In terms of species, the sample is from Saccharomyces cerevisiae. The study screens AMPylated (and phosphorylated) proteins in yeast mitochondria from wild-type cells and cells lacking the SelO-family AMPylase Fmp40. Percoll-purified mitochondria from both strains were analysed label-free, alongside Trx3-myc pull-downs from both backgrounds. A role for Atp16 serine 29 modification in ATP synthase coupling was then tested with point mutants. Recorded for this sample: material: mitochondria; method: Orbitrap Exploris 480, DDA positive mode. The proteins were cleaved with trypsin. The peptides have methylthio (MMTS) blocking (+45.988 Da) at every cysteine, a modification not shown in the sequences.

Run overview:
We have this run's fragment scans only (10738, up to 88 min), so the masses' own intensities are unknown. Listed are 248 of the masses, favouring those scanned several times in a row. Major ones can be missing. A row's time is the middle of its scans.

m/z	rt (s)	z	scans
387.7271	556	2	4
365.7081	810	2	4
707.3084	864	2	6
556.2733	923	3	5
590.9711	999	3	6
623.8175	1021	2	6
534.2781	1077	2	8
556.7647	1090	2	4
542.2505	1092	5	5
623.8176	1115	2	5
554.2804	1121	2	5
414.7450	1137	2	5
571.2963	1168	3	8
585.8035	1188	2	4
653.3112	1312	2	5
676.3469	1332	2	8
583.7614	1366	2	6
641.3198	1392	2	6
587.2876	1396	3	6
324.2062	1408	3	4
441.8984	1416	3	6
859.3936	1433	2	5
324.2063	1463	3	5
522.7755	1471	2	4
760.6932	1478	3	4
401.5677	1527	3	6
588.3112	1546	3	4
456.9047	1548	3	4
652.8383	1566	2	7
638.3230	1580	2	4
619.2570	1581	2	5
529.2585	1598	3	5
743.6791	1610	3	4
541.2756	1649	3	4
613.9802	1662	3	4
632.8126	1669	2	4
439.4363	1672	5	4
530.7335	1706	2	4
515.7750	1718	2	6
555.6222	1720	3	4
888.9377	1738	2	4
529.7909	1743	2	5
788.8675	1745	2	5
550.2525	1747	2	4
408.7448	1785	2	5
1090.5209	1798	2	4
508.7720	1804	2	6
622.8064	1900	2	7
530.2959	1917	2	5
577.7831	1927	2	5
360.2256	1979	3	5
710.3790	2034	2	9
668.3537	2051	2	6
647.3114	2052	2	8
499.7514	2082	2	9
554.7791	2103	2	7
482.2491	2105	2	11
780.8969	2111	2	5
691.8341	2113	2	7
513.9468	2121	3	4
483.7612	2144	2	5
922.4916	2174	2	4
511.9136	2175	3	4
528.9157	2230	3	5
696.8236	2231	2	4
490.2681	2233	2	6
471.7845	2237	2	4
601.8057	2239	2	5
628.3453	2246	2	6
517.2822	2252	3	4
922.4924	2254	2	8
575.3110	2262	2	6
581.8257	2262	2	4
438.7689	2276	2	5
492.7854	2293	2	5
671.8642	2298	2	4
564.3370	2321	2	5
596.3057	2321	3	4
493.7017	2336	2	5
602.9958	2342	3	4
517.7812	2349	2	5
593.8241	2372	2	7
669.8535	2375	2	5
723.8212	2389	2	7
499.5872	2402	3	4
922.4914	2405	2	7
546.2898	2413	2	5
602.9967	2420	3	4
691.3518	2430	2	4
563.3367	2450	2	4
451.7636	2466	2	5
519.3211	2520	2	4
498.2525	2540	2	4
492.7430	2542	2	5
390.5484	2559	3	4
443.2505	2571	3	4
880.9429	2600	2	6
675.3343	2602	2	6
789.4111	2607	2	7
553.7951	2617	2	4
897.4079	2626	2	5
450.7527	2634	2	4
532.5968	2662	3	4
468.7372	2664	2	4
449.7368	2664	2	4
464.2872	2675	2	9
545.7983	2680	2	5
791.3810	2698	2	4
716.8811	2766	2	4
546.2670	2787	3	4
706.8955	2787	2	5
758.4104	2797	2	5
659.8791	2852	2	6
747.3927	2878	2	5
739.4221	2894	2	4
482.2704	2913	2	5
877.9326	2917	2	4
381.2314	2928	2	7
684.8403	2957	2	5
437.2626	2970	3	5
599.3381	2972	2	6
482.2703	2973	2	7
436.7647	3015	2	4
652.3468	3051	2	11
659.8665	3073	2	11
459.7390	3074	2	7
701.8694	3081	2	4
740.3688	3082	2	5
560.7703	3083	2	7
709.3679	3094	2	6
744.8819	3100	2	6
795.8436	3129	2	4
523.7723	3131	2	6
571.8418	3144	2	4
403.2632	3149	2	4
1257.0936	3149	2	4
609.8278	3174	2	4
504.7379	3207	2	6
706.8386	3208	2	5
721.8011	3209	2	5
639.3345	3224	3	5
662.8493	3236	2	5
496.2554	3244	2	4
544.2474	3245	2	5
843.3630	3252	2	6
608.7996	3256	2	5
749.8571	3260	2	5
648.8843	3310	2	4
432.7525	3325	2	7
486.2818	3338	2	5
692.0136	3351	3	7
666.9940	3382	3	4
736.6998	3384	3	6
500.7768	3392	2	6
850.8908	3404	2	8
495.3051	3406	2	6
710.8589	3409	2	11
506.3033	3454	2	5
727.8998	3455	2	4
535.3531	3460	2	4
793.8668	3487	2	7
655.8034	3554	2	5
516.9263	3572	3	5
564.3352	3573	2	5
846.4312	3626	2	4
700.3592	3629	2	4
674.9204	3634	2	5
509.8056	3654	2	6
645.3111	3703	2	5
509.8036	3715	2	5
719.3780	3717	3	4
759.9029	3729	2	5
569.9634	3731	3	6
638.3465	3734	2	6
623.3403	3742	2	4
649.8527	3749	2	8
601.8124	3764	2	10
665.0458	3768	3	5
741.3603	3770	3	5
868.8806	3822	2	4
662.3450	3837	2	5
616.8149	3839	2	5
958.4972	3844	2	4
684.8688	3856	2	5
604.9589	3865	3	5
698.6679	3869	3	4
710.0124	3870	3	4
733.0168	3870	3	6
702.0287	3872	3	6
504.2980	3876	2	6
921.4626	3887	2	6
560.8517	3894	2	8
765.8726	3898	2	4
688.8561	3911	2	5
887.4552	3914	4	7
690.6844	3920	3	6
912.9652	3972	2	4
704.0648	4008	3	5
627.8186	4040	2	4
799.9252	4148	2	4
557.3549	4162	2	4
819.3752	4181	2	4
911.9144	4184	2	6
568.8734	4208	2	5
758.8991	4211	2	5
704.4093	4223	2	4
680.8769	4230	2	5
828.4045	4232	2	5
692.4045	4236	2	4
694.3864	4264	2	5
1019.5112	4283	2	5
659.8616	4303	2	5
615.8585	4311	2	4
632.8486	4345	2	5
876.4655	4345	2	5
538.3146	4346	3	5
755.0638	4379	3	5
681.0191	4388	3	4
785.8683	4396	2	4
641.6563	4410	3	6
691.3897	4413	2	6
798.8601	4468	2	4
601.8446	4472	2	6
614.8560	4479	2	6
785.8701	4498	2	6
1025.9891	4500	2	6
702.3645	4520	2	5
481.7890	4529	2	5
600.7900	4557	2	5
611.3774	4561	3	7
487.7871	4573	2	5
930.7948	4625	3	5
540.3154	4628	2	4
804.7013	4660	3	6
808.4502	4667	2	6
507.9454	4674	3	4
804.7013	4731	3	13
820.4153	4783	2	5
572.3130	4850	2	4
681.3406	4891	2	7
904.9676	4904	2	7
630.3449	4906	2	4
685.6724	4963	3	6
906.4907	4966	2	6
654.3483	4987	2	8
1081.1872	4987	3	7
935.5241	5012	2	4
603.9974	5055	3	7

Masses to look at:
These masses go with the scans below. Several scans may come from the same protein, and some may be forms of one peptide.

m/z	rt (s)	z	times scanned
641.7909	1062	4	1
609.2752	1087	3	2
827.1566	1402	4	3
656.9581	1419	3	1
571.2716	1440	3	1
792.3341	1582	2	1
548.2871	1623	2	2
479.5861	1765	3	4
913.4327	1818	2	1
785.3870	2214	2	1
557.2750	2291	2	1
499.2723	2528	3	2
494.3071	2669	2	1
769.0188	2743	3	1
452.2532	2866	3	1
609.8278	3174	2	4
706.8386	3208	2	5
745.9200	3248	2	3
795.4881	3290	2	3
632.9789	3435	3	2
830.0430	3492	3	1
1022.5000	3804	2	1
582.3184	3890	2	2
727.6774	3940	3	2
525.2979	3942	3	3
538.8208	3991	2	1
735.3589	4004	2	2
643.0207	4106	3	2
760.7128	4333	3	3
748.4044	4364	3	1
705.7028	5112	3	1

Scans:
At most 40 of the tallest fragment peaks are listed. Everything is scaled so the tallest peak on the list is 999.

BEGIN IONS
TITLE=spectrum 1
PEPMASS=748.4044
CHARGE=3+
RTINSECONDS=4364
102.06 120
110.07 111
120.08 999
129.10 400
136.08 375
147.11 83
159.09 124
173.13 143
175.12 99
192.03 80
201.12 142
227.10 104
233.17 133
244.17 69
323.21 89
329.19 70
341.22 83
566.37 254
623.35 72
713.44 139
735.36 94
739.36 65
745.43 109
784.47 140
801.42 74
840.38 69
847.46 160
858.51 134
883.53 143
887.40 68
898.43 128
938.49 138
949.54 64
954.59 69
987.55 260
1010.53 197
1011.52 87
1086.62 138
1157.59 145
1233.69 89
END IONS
Ions assigned:
147.11	y1 +K
745.43	y6
858.51	y7 +L
987.55	y8 +E
1086.62	y9 +V
1233.69	y10 +F
847.46	b7
1010.53	b8 +Y
1157.59	b9 +F
129.10	y1-18
173.13	internal LS-28
201.12	internal LS
102.06	imm. E
120.08	imm. F
136.08	imm. Y
Possible peptides:
  KFILSEEYFVELENNLKK - fairly confident
Source protein: Glucose-signaling factor 2 (GSF2, Q04697)

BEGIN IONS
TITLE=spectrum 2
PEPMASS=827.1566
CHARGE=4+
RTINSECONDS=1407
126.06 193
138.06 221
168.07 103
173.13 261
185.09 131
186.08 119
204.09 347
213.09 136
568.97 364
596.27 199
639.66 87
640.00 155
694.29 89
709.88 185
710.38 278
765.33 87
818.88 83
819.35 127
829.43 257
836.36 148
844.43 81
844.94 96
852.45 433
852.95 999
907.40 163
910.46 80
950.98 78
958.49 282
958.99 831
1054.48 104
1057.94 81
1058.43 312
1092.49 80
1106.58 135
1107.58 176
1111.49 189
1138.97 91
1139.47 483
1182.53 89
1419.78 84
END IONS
Ions assigned:
1106.58	y9
709.88	y12^2+ +PSK
852.45	y15^2+ +PST
958.49	y17^2+ +PD
173.13	a2
710.38	y12^2+ iso1
1107.58	y9 iso1
Possible peptides:
  SLPSSSTTNTNSNVPDPSTPSKPNLEVNHQR - tentative
Source protein: Serine/threonine-protein phosphatase PP-Z1 (PPZ1, P26570), if the peptide is right

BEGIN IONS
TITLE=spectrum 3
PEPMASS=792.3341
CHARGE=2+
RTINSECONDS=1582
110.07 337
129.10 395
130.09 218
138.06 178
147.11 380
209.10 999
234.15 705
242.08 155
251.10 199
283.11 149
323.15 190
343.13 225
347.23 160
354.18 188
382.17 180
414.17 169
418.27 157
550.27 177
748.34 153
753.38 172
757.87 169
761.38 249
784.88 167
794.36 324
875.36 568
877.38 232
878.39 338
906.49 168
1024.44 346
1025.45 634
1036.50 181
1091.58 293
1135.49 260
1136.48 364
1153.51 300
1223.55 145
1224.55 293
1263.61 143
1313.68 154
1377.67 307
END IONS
Ions assigned:
147.11	y1 +K
748.34	y6
877.38	y7 +E
1024.44	y8 +F
1223.55	y10 +AQ
129.10	y1-18
130.09	y1-17
1135.49	y9-17
242.08	b3-18
343.13	b4-18
414.17	b5-18
Possible peptides:
  DGSTAQFEEDEEVK - fairly confident
Source protein: Endoplasmic reticulum membrane protein complex subunit 10 (EMC10, Q12025)

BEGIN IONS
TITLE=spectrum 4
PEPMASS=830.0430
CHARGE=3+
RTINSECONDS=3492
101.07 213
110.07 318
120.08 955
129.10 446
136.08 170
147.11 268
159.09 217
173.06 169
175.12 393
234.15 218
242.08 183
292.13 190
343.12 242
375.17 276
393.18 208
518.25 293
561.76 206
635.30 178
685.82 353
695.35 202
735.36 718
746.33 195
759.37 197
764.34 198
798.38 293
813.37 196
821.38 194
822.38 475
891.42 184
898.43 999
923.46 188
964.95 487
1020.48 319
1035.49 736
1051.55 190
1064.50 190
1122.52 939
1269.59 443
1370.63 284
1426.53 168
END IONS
Ions assigned:
147.11	y1 +K
695.35	y5
923.46	y7 +EV
1051.55	y8 +K
891.42	y14^2+
964.95	y15^2+ +F
1064.50	y17^2+ +AQ
173.06	b2 +DG
129.10	y1-18
1020.48	y16-17^2+
242.08	b3-18
343.12	b4-18
101.07	imm. Q
120.08	imm. F
159.09	imm. W
Possible peptides:
  DGSTAQFEEDEEVKEVSWFQK - fairly confident
Source protein: Endoplasmic reticulum membrane protein complex subunit 10 (EMC10, Q12025)

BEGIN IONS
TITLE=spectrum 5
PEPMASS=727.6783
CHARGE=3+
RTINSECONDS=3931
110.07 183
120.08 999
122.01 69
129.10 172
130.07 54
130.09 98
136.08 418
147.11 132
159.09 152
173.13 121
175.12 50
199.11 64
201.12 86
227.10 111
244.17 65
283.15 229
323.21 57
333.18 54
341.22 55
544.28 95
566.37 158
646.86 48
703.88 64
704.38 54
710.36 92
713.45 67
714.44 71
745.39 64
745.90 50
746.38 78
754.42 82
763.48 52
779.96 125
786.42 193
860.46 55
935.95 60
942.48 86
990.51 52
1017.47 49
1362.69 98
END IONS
Ions assigned:
147.11	y1 +K
333.18	y3 +GE
786.42	y7
990.51	y9 +GF
1362.69	y12 +PFQ
935.95	y16^2+
1017.47	y17^2+ +Y
129.10	y1-18
130.09	y1-17
283.15	a2
110.07	imm. H
120.08	imm. F
136.08	imm. Y
159.09	imm. W
Possible peptides:
  FYENQHPFQGFPGWLGEK - fairly confident
Source protein: Protein MSO1 (MSO1, P53604)

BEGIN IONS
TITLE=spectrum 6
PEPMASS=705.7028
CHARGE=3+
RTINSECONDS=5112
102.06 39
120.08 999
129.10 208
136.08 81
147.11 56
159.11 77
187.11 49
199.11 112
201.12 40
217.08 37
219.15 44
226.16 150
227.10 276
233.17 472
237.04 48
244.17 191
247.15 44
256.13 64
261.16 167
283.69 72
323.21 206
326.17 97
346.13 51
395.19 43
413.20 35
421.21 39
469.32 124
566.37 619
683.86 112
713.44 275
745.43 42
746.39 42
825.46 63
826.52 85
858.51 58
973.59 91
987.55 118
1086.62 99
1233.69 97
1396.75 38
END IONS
Against scan 1, this peptide measures about 128.10 Da lighter. The peaks in common include scan 1's y1, y6, y7, y8, y9 and y10.
Ions assigned:
147.11	y1 +K
745.43	y6
858.51	y7 +L
987.55	y8 +E
1086.62	y9 +V
1233.69	y10 +F
1396.75	y11 +Y
261.16	b2 +FI
129.10	y1-18
233.17	a2
201.12	internal LS
217.08	internal SE
219.15	internal FV-28
247.15	internal FV
346.13	internal SEE
102.06	imm. E
120.08	imm. F
136.08	imm. Y
Possible peptides:
  FILSEEYFVELENNLKK - confident
Source protein: Glucose-signaling factor 2 (GSF2, Q04697)

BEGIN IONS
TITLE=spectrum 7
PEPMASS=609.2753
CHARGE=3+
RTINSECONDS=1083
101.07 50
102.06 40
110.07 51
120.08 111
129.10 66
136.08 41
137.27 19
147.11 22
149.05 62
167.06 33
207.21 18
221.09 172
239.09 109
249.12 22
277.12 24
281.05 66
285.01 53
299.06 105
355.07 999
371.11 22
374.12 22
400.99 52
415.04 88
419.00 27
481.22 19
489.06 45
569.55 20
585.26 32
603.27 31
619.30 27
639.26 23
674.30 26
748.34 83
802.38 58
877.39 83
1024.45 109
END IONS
Against scan 3, this peptide measures about 242.15 Da heavier. Recurring here: scan 3's y1, y6, y7 and y8.
Ions assigned:
147.11	y1 +K
619.30	y5
748.34	y6 +E
877.39	y7 +E
1024.45	y8 +F
603.27	b6
674.30	b7 +A
802.38	b8 +Q
129.10	y1-18
585.26	b6-18
374.12	internal EED
101.07	imm. Q
102.06	imm. E
120.08	imm. F
Possible peptides:
  NKDGSTAQFEEDEEVK - fairly confident
Source protein: Endoplasmic reticulum membrane protein complex subunit 10 (EMC10, Q12025)

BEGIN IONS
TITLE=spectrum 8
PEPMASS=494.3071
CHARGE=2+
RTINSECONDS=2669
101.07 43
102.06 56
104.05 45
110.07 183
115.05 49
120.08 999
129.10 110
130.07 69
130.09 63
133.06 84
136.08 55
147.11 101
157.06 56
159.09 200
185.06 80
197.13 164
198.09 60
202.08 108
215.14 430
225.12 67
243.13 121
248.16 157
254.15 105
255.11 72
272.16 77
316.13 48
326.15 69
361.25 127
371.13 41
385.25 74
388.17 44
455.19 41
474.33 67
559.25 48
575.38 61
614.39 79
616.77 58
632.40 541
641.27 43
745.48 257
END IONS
Ions assigned:
147.11	y1 +K
248.16	y2 +T
361.25	y3 +I
474.33	y4 +I
575.38	y5 +T
632.40	y6 +G
745.48	y7 +I
243.13	b2 +EL
129.10	y1-18
130.09	y1-17
614.39	y6-18
225.12	b2-18
102.06	a1
215.14	a2
254.15	internal IGT-18
272.16	internal IGT
385.25	internal LIGT
Possible peptides:
  ELIGTIITK - confident
Source protein: Delta(3,5)-Delta(2,4)-dienoyl-CoA isomerase (DCI1, Q08558)

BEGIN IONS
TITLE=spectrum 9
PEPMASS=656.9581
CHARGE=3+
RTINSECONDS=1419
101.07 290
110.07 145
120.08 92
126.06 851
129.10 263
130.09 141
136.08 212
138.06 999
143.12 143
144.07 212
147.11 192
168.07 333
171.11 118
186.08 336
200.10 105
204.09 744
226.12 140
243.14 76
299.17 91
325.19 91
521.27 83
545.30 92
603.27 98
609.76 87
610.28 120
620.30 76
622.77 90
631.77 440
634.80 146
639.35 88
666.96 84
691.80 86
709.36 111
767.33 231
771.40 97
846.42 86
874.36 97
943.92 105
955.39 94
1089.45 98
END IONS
Ions assigned:
147.11	y1 +K
620.30	y6
767.33	y7 +M(ox)
1089.45	b9
129.10	y1-18
130.09	y1-17
603.27	y6-17
226.12	b2-18
101.07	imm. Q
120.08	imm. F
Possible peptides:
  KDPNEEFNDIM(ox)QSSGNK - fairly confident
Source protein: Serine/threonine-protein phosphatase PP-Z1 (PPZ1, P26570)

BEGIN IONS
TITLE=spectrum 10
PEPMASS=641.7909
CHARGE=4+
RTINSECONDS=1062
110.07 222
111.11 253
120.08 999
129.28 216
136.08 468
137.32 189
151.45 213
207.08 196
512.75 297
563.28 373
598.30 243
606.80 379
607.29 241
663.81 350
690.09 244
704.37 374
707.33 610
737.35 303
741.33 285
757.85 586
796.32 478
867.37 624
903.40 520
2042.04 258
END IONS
Ions assigned:
737.35	y6
512.75	y9^2+ +SSL
563.28	y10^2+ +T
606.80	y11^2+ +S
663.81	y12^2+ +N
707.33	y13^2+ +S
757.85	y14^2+ +T
903.40	b8
110.07	imm. H
120.08	imm. F
136.08	imm. Y
Possible peptides:
  LTDHSGEYFTSNSTSSLNHHSSR - fairly confident
Source protein: Serine/threonine-protein phosphatase PP-Z1 (PPZ1, P26570)

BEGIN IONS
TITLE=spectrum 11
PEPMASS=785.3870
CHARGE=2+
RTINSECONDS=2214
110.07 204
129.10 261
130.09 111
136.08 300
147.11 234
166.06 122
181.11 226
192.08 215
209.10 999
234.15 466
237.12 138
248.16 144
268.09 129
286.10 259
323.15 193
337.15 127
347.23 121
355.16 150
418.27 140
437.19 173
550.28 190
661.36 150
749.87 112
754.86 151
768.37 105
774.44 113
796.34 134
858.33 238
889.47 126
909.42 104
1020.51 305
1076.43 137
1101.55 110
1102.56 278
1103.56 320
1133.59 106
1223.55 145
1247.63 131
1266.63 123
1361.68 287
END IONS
Ions assigned:
147.11	y1 +K
234.15	y2 +S
347.23	y3 +I
418.27	y4 +A
661.36	y6 +NE
774.44	y7 +I
889.47	y8 +D
1020.51	y9 +M
1133.59	y10 +I
1247.63	y11 +N
1361.68	y12 +N
749.87	y13^2+ +H
209.10	b2 +AH
323.15	b3 +N
437.19	b4 +N
550.28	b5 +I
796.34	b7 +MD
909.42	b8 +I
1223.55	b11 +NEA
129.10	y1-18
130.09	y1-17
181.11	a2
110.07	imm. H
Possible peptides:
  AHNNIMDINEAISK - confident
Source protein: Small ribosomal subunit protein uS8m (MRPS8, Q03799)

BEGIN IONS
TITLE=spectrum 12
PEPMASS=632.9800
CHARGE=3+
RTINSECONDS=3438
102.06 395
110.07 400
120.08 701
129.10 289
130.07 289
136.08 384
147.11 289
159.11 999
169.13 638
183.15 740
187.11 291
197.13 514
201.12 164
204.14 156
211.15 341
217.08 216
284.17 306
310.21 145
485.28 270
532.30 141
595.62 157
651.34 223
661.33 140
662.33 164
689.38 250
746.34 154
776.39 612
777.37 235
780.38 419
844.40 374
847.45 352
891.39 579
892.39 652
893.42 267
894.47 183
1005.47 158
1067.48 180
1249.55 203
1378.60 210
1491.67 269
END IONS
Ions assigned:
147.11	y1 +K
284.17	y2 +H
661.33	y5 +ETF
891.39	y7 +DD
211.15	b2 +LP
129.10	y1-18
183.15	a2
310.21	internal PVL
651.34	internal PPVLED
102.06	imm. E
110.07	imm. H
120.08	imm. F
892.39	y7 iso1
Possible peptides:
  LPPVLEDEIDDETFHK - fairly confident
Source protein: CAAX prenyl protease 1 (STE24, P47154)

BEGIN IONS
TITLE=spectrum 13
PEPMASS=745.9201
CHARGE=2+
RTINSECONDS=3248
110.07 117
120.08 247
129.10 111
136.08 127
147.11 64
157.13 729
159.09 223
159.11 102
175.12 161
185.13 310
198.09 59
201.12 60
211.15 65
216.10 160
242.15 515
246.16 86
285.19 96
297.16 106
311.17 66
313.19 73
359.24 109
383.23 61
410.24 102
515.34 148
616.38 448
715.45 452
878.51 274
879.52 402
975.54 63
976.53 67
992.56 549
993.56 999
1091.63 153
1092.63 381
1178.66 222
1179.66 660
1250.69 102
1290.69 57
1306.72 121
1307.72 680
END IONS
Ions assigned:
175.12	y1 +R
246.16	y2 +A
359.24	y3 +I
515.34	y5 +GV
616.38	y6 +T
715.45	y7 +V
878.51	y8 +Y
992.56	y9 +N
1091.63	y10 +V
1178.66	y11 +S
1306.72	y13 +GA
185.13	b2 +AI
242.15	b3 +G
313.19	b4 +A
975.54	y9-17
157.13	a2
285.19	a4
198.09	internal GAS-18
201.12	internal VT
216.10	internal GAS
136.08	imm. Y
Possible peptides:
  AIGASVNYVTGVIAR - confident
Source protein: V-type proton ATPase subunit a, vacuolar isoform (VPH1, P32563)

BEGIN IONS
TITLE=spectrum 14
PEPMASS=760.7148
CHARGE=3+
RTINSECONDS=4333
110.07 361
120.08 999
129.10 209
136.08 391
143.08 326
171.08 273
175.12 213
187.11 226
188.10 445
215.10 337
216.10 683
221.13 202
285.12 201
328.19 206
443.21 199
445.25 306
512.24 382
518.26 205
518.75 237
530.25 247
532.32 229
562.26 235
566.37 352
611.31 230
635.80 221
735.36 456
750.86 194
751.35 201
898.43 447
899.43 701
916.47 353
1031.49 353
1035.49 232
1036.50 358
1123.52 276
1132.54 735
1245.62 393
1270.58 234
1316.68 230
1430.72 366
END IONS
Ions assigned:
916.47	y8
1031.49	y9 +D
1132.54	y10 +T
1245.62	y11 +L
1316.68	y12 +A
1430.72	y13 +N
216.10	b2 +NT
751.35	b7
1035.49	b10 +VNA
129.10	y1-18
899.43	y8-17
285.12	b3-18
188.10	a2
110.07	imm. H
120.08	imm. F
136.08	imm. Y
Possible peptides:
  NTSYATLVNALTDSGNFNHLK - fairly confident
Source protein: Meiotic sister-chromatid recombination protein 6, mitochondrial (MSC6, Q08818)

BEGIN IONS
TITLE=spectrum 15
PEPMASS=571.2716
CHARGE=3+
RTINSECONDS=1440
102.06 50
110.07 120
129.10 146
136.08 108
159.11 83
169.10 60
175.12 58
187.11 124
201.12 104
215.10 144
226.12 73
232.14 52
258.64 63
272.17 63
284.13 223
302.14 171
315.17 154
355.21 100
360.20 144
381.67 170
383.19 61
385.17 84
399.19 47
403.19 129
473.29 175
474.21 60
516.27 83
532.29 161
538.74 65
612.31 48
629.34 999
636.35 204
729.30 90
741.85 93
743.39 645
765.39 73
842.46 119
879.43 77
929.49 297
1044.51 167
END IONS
Ions assigned:
175.12	y1 +R
232.14	y2 +G
360.20	y3 +Q
473.29	y4 +I
636.35	y5 +Y
765.39	y6 +E
383.19	y6^2+
879.43	y7 +N
403.19	b3 +HQH
516.27	b4 +I
258.64	b4^2+
381.67	b6^2+ +MD
474.21	b8^2+ +AN
538.74	b9^2+ +E
385.17	b3-18
102.06	imm. E
110.07	imm. H
136.08	imm. Y
Possible peptides:
  HQHIMDANEYIQGR - confident
Source protein: Protein transport protein SEC1 (SEC1, P30619)

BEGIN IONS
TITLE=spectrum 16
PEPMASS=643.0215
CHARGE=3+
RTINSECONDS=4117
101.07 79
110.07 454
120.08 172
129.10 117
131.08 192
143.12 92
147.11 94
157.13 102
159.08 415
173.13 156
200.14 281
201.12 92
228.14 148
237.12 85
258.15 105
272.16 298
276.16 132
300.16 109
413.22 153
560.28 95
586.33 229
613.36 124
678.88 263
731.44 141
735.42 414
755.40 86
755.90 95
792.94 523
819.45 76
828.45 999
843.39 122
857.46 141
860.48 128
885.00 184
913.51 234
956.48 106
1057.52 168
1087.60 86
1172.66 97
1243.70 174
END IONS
Ions assigned:
147.11	y1 +K
276.16	y2 +E
413.22	y3 +H
560.28	y4 +F
857.46	y7 +PSI
613.36	y10^2+ +VLR
678.88	y11^2+ +M
735.42	y12^2+ +L
792.94	y13^2+ +D
828.45	y14^2+ +A
885.00	y15^2+ +L
913.51	y16^2+ +G
159.08	b2 +TG
272.16	b3 +L
129.10	y1-18
258.15	y2-18
819.45	y14-18^2+
131.08	a2
173.13	internal SI-28
201.12	internal SI
300.16	internal LAD
110.07	imm. H
120.08	imm. F
Possible peptides:
  TGLADLMVLRPSIFHEK - confident
Source protein: Glucose-signaling factor 2 (GSF2, Q04697)

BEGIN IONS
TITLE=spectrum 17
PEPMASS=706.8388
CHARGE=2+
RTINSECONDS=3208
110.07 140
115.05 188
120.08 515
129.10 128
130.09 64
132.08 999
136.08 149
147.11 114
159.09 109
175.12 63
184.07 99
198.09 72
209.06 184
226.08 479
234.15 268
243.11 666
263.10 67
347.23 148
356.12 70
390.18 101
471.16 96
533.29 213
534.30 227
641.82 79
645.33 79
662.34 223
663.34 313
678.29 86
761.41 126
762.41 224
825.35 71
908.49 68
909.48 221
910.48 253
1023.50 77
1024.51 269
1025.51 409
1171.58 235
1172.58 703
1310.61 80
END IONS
Ions assigned:
147.11	y1 +K
234.15	y2 +S
347.23	y3 +I
533.29	y5 +GE
662.34	y6 +E
761.41	y7 +V
1023.50	y9 +DF
243.11	b2 +NQ
390.18	b3 +F
129.10	y1-18
130.09	y1-17
226.08	b2-17
120.08	imm. F
Possible peptides:
  NQFDFVEGEISK - confident
Source protein: Glutathione S-transferase 1 (GTT1, P40582)

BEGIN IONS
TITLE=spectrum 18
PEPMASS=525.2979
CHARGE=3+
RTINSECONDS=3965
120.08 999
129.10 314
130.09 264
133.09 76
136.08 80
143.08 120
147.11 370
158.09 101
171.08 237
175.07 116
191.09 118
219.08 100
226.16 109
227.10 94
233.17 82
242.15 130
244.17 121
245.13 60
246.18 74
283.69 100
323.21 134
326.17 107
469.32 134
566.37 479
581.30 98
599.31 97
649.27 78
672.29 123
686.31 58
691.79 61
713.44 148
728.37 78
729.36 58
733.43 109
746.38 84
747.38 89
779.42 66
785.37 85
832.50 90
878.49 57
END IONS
Ions assigned:
147.11	y1 +K
779.42	b7
129.10	y1-18
130.09	y1-17
158.09	a2
120.08	imm. F
Possible peptides:
  NAFIVFSHGDLIIK - tentative
Source protein: V-type proton ATPase subunit a, vacuolar isoform (VPH1, P32563), if the peptide is right

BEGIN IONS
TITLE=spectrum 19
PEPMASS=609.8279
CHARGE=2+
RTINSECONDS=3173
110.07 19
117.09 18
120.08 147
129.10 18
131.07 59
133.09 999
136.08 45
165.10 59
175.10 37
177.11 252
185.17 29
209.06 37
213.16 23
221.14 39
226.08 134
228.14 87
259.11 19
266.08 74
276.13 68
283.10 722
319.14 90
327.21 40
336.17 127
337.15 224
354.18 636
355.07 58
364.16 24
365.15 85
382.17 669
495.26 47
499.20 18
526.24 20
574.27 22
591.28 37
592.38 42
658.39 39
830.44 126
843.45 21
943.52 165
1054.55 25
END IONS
Ions assigned:
658.39	y5
830.44	y7 +GD
943.52	y8 +I
276.13	b2 +FQ
1054.55	y9-17
259.11	b2-17
120.08	imm. F
Possible peptides:
  FQIGDEQLLR - fairly confident
Source protein: Exocyst complex component SEC5 (SEC5, P89102)

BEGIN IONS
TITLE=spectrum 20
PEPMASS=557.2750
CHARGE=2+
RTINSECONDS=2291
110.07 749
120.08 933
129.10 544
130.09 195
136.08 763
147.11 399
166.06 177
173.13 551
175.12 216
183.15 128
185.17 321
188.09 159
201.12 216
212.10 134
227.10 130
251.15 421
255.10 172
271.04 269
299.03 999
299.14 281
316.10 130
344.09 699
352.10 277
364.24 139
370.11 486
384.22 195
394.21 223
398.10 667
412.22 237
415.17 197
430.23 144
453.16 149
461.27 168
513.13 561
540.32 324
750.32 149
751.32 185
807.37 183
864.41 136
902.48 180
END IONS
Ions assigned:
147.11	y1 +K
750.32	y6
251.15	b2 +IH
364.24	b3 +L
129.10	y1-18
130.09	y1-17
110.07	imm. H
Possible peptides:
  IHLPMEDMK - fairly confident
Source protein: Small ribosomal subunit protein uS8m (MRPS8, Q03799)

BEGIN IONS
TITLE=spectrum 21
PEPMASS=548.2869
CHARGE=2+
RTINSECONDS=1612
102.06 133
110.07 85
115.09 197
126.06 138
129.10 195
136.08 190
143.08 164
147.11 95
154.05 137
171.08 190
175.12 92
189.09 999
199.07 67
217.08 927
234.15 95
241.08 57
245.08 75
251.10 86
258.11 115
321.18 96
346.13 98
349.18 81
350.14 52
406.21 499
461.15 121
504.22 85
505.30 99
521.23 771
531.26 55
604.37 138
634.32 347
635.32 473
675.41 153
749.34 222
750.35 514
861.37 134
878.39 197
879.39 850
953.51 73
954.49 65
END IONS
Ions assigned:
147.11	y1 +K
234.15	y2 +S
321.18	y3 +S
505.30	y5 +AI
604.37	y6 +V
675.41	y7 +A
953.51	y9 +DY
143.08	b2 +AA
258.11	b3 +D
129.10	y1-18
115.09	a2
136.08	imm. Y
Possible peptides:
  AADYAVAISSK - confident
Source protein: Exocyst complex component SEC6 (SEC6, P32844)

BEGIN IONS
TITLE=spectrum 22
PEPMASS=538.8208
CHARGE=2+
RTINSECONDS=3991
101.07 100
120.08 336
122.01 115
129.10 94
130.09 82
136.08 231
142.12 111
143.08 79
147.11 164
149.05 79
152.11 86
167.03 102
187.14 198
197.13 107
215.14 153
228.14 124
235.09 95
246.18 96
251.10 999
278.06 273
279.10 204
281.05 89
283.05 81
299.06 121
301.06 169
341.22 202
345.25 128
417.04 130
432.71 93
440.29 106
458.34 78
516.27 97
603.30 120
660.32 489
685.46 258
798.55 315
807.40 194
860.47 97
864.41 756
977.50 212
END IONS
Ions assigned:
147.11	y1 +K
246.18	y2 +V
345.25	y3 +V
458.34	y4 +I
685.46	y6 +NL
798.55	y7 +L
279.10	b2 +DY
129.10	y1-18
130.09	y1-17
251.10	a2
341.22	internal LNL
440.29	internal NLIV
136.08	imm. Y
Possible peptides:
  DYLNLIVVK - confident
Source protein: Exocyst complex component SEC6 (SEC6, P32844)

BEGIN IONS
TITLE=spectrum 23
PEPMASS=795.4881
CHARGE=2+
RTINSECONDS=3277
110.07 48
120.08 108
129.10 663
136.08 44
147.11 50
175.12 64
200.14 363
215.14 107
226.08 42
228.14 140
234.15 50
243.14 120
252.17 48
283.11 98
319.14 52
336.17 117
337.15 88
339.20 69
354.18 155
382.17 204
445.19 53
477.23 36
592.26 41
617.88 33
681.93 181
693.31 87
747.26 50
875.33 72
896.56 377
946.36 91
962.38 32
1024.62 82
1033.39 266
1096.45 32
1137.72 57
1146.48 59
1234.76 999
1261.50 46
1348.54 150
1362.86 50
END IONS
Ions assigned:
175.12	y1 +R
896.56	y8
1024.62	y9 +Q
1137.72	y10 +L
1234.76	y11 +P
617.88	y11^2+
1362.86	y12 +K
681.93	y12^2+
228.14	b2 +NI
339.20	b3-17
200.14	a2
215.14	internal EL-28
243.14	internal EL
Possible peptides:
  NIKPLQPGELILVR - fairly confident
Source protein: Small ribosomal subunit protein uS8m (MRPS8, Q03799)

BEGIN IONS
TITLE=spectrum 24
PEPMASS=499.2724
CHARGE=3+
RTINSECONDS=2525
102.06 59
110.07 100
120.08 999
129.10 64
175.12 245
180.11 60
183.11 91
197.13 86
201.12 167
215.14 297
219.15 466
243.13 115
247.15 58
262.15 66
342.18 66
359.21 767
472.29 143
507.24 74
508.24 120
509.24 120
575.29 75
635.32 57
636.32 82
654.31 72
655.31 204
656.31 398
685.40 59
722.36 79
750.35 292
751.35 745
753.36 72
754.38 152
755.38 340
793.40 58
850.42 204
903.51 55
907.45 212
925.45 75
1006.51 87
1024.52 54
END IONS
Ions assigned:
175.12	y1 +R
262.15	y2 +S
359.21	y3 +P
180.11	y3^2+
472.29	y4 +I
685.40	y6 +NV
903.51	y8 +FA
925.45	b8
1024.52	b9 +V
342.18	y3-17
575.29	b5-18
722.36	b6-18
793.40	b7-18
907.45	b8-18
1006.51	b9-18
102.06	a1
201.12	a2
110.07	imm. H
120.08	imm. F
Possible peptides:
  EVLNHFANVIPSR - confident
Source protein: Small ribosomal subunit protein mS47 (EHD3, P28817)

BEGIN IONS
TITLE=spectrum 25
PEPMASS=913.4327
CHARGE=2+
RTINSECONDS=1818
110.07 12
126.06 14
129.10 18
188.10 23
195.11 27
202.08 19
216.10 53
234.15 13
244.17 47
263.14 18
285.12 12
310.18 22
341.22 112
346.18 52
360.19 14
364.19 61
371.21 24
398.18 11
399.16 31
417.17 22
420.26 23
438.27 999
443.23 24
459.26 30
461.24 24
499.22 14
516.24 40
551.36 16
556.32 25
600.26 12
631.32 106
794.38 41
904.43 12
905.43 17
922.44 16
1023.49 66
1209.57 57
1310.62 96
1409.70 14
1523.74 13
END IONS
Ions assigned:
234.15	y2 +SK
371.21	y3 +H
631.32	y5 +PY
794.38	y6 +Y
922.44	y7 +Q
1023.49	y8 +T
1209.57	y9 +W
1310.62	y10 +T
1409.70	y11 +V
1523.74	y12 +N
216.10	b2 +NT
417.17	b4 +SN
516.24	b5 +V
904.43	b8 +TWT
129.10	y1-18
905.43	y7-17
285.12	b3-18
399.16	b4-18
499.22	b5-17
600.26	b6-17
188.10	a2
398.18	internal PYH
110.07	imm. H
Possible peptides:
  NTSNVTWTQYPYHSK - confident
Source protein: Small ribosomal subunit protein mS47 (EHD3, P28817)

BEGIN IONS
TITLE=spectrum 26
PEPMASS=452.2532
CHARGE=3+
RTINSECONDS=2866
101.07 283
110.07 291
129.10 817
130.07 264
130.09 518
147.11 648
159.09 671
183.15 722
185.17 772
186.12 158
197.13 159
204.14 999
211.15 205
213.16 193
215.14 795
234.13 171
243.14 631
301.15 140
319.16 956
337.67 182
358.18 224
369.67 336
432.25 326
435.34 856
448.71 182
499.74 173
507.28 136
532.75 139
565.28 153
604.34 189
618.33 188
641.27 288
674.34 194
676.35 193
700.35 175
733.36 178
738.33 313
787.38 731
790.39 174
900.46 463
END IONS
Ions assigned:
147.11	y1 +K
700.35	y6
787.38	y7 +S
900.46	y8 +L
507.28	y9^2+ +I
213.16	b2 +VL
129.10	y1-18
130.09	y1-17
185.17	a2
110.07	imm. H
Possible peptides:
  VLEILSGHDMIK - confident
Source protein: Altered inheritance of mitochondria protein 39, mitochondrial (AIM39, Q08223)

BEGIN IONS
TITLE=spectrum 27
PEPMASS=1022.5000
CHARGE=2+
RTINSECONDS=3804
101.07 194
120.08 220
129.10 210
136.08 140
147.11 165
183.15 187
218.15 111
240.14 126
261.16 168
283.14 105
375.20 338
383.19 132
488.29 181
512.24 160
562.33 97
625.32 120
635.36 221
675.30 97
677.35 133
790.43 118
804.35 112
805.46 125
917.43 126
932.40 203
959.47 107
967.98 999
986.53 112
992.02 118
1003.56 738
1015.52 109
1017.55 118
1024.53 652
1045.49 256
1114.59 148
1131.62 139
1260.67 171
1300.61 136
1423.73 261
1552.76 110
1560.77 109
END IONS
Ions assigned:
147.11	y1 +K
218.15	y2 +A
562.33	y6
677.35	y7 +D
790.43	y8 +L
1423.73	y13
129.10	y1-18
240.14	b3-18
120.08	imm. F
136.08	imm. Y
Possible peptides:
  GSLTFDENYNLLDTSGVAK - fairly confident
Source protein: Uncharacterized protein YNR034W-A (YNR034W-A, Q3E841)

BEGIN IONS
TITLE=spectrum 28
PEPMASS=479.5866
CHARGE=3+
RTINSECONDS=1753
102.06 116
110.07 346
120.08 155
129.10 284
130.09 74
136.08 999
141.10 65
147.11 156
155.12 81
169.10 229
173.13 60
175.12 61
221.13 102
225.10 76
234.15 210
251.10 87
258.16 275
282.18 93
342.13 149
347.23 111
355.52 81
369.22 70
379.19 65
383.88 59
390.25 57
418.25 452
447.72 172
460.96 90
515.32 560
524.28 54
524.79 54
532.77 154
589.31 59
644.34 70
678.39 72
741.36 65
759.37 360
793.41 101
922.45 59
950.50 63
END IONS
Ions assigned:
147.11	y1 +K
234.15	y2 +S
347.23	y3 +I
515.32	y5 +PA
258.16	y5^2+
678.39	y6 +Y
793.41	y7 +D
922.45	y8 +E
418.25	b4
644.34	b6 +PE
759.37	b7 +D
129.10	y1-18
130.09	y1-17
741.36	b7-18
390.25	a4
141.10	internal AP-28
169.10	internal AP
282.18	internal PAI
342.13	internal PED
369.22	internal PAIS
102.06	imm. E
120.08	imm. F
136.08	imm. Y
Possible peptides:
  KFAAPEDYPAISK - confident
Source protein: Glutathione S-transferase 1 (GTT1, P40582)

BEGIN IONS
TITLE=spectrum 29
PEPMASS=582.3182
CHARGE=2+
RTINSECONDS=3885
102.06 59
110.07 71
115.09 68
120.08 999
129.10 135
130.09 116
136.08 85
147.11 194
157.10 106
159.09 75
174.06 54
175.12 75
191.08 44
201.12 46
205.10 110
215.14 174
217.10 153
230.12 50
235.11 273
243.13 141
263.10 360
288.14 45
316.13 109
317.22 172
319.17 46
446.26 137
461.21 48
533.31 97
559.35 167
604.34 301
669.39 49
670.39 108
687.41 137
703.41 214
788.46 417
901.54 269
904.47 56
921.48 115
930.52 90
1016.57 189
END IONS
Ions assigned:
147.11	y1 +K
317.22	y3 +GI
446.26	y4 +E
559.35	y5 +L
687.41	y6 +Q
788.46	y7 +T
901.54	y8 +L
1016.57	y9 +D
263.10	b2 +FD
129.10	y1-18
130.09	y1-17
669.39	y6-18
670.39	y6-17
235.11	a2
215.14	internal LT
230.12	internal TQ
243.13	internal LE
102.06	imm. E
120.08	imm. F
Possible peptides:
  FDLTQLEGIK - confident
Source protein: tRNA modification GTPase MSS1, mitochondrial (MSS1, P32559)

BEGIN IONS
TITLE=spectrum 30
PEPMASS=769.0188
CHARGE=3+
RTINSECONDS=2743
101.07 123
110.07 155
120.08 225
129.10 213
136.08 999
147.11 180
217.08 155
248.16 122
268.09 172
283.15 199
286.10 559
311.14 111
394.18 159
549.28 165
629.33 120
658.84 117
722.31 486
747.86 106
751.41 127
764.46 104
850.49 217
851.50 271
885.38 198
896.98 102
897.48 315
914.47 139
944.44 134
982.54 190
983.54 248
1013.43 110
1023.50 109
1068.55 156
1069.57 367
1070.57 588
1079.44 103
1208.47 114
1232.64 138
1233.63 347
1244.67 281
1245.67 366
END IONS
Ions assigned:
147.11	y1 +K
751.41	y6
914.47	y7 +Y
722.31	b6
885.38	b7 +Y
1013.43	b8 +Q
129.10	y1-18
101.07	imm. Q
136.08	imm. Y
Possible peptides:
  RATYDDYQTNYYNYVIDK - fairly confident
Source protein: Glucose-signaling factor 2 (GSF2, Q04697)

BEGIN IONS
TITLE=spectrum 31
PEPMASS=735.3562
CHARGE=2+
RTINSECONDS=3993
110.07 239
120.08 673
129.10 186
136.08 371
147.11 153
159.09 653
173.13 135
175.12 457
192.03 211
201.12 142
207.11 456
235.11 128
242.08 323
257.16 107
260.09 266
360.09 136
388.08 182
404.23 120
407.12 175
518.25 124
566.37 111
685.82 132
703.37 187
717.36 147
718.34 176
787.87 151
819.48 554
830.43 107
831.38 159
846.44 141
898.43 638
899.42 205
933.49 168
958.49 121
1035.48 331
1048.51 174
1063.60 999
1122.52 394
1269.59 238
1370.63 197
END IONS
Ions assigned:
175.12	y1 +R
819.48	y7
1063.60	y9 +PF
260.09	b3 +DSG
407.12	b4 +M(ox)
242.08	b3-18
703.37	precursor-64^2+
120.08	imm. F
136.08	imm. Y
Possible peptides:
  DSGM(ox)PFPISYLAR - fairly confident
Source protein: Glutathione S-transferase 1 (GTT1, P40582)

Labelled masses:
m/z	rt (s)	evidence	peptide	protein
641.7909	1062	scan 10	LTDHSGEYFTSNSTSSLNHHSSR	PPZ1
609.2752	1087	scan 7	NKDGSTAQFEEDEEVK	EMC10
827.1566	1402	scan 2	SLPSSSTTNTNSNVPDPSTPSKPNLEVNHQR (uncertain)	PPZ1, if the peptide is right
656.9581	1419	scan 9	KDPNEEFNDIM(ox)QSSGNK	PPZ1
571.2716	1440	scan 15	HQHIMDANEYIQGR	SEC1
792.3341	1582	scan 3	DGSTAQFEEDEEVK	EMC10
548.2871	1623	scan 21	AADYAVAISSK	SEC6
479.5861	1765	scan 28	KFAAPEDYPAISK	GTT1
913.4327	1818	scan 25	NTSNVTWTQYPYHSK	EHD3
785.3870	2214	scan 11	AHNNIMDINEAISK	MRPS8
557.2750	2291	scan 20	IHLPMEDMK	MRPS8
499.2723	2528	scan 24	EVLNHFANVIPSR	EHD3
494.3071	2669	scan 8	ELIGTIITK	DCI1
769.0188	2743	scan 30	RATYDDYQTNYYNYVIDK	GSF2
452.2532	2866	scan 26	VLEILSGHDMIK	AIM39
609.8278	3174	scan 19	FQIGDEQLLR	SEC5
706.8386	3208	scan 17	NQFDFVEGEISK	GTT1
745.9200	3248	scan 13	AIGASVNYVTGVIAR	VPH1
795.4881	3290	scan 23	NIKPLQPGELILVR	MRPS8
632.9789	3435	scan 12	LPPVLEDEIDDETFHK	STE24
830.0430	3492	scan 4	DGSTAQFEEDEEVKEVSWFQK	EMC10
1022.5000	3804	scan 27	GSLTFDENYNLLDTSGVAK	YNR034W-A
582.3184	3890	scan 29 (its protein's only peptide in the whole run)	FDLTQLEGIK	MSS1 (rests on one peptide)
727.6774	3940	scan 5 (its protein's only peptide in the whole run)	FYENQHPFQGFPGWLGEK	MSO1 (rests on one peptide)
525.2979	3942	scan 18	NAFIVFSHGDLIIK (uncertain)	VPH1, if the peptide is right
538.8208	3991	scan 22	DYLNLIVVK	SEC6
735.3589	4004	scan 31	DSGM(ox)PFPISYLAR	GTT1
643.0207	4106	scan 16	TGLADLMVLRPSIFHEK	GSF2
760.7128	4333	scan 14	NTSYATLVNALTDSGNFNHLK	MSC6
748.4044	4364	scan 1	KFILSEEYFVELENNLKK	GSF2
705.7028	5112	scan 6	FILSEEYFVELENNLKK	GSF2

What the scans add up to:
- Scans 1, 6, 16 and 30: 4 peptides of Glucose-signaling factor 2 (GSF2, Q04697). These scans cover residues 37-53, 253-270 and 320-337 of its 403 residues.
- Scans 3, 4 and 7: 3 peptides of Endoplasmic reticulum membrane protein complex subunit 10 (EMC10, Q12025). These scans cover residues 149-171 of its 205 residues.
- Scans 9 and 10: 2 peptides of Serine/threonine-protein phosphatase PP-Z1 (PPZ1, P26570). These scans cover residues 271-293 and 335-351 of its 692 residues. Scan 2 may belong here too.
- Scans 11, 20 and 23: 3 peptides of Small ribosomal subunit protein uS8m (MRPS8, Q03799). These scans cover residues 99-107 and 117-144 of its 155 residues.
- Scans 17, 28 and 31: 3 peptides of Glutathione S-transferase 1 (GTT1, P40582). These scans cover residues 129-141, 158-169 and 197-209 of its 234 residues.
- Scans 21 and 22: 2 peptides of Exocyst complex component SEC6 (SEC6, P32844). These scans cover residues 421-429 and 555-565 of its 805 residues.
- Scans 24 and 25: 2 peptides of Small ribosomal subunit protein mS47 (EHD3, P28817). These scans cover residues 417-431 and 460-472 of its 500 residues.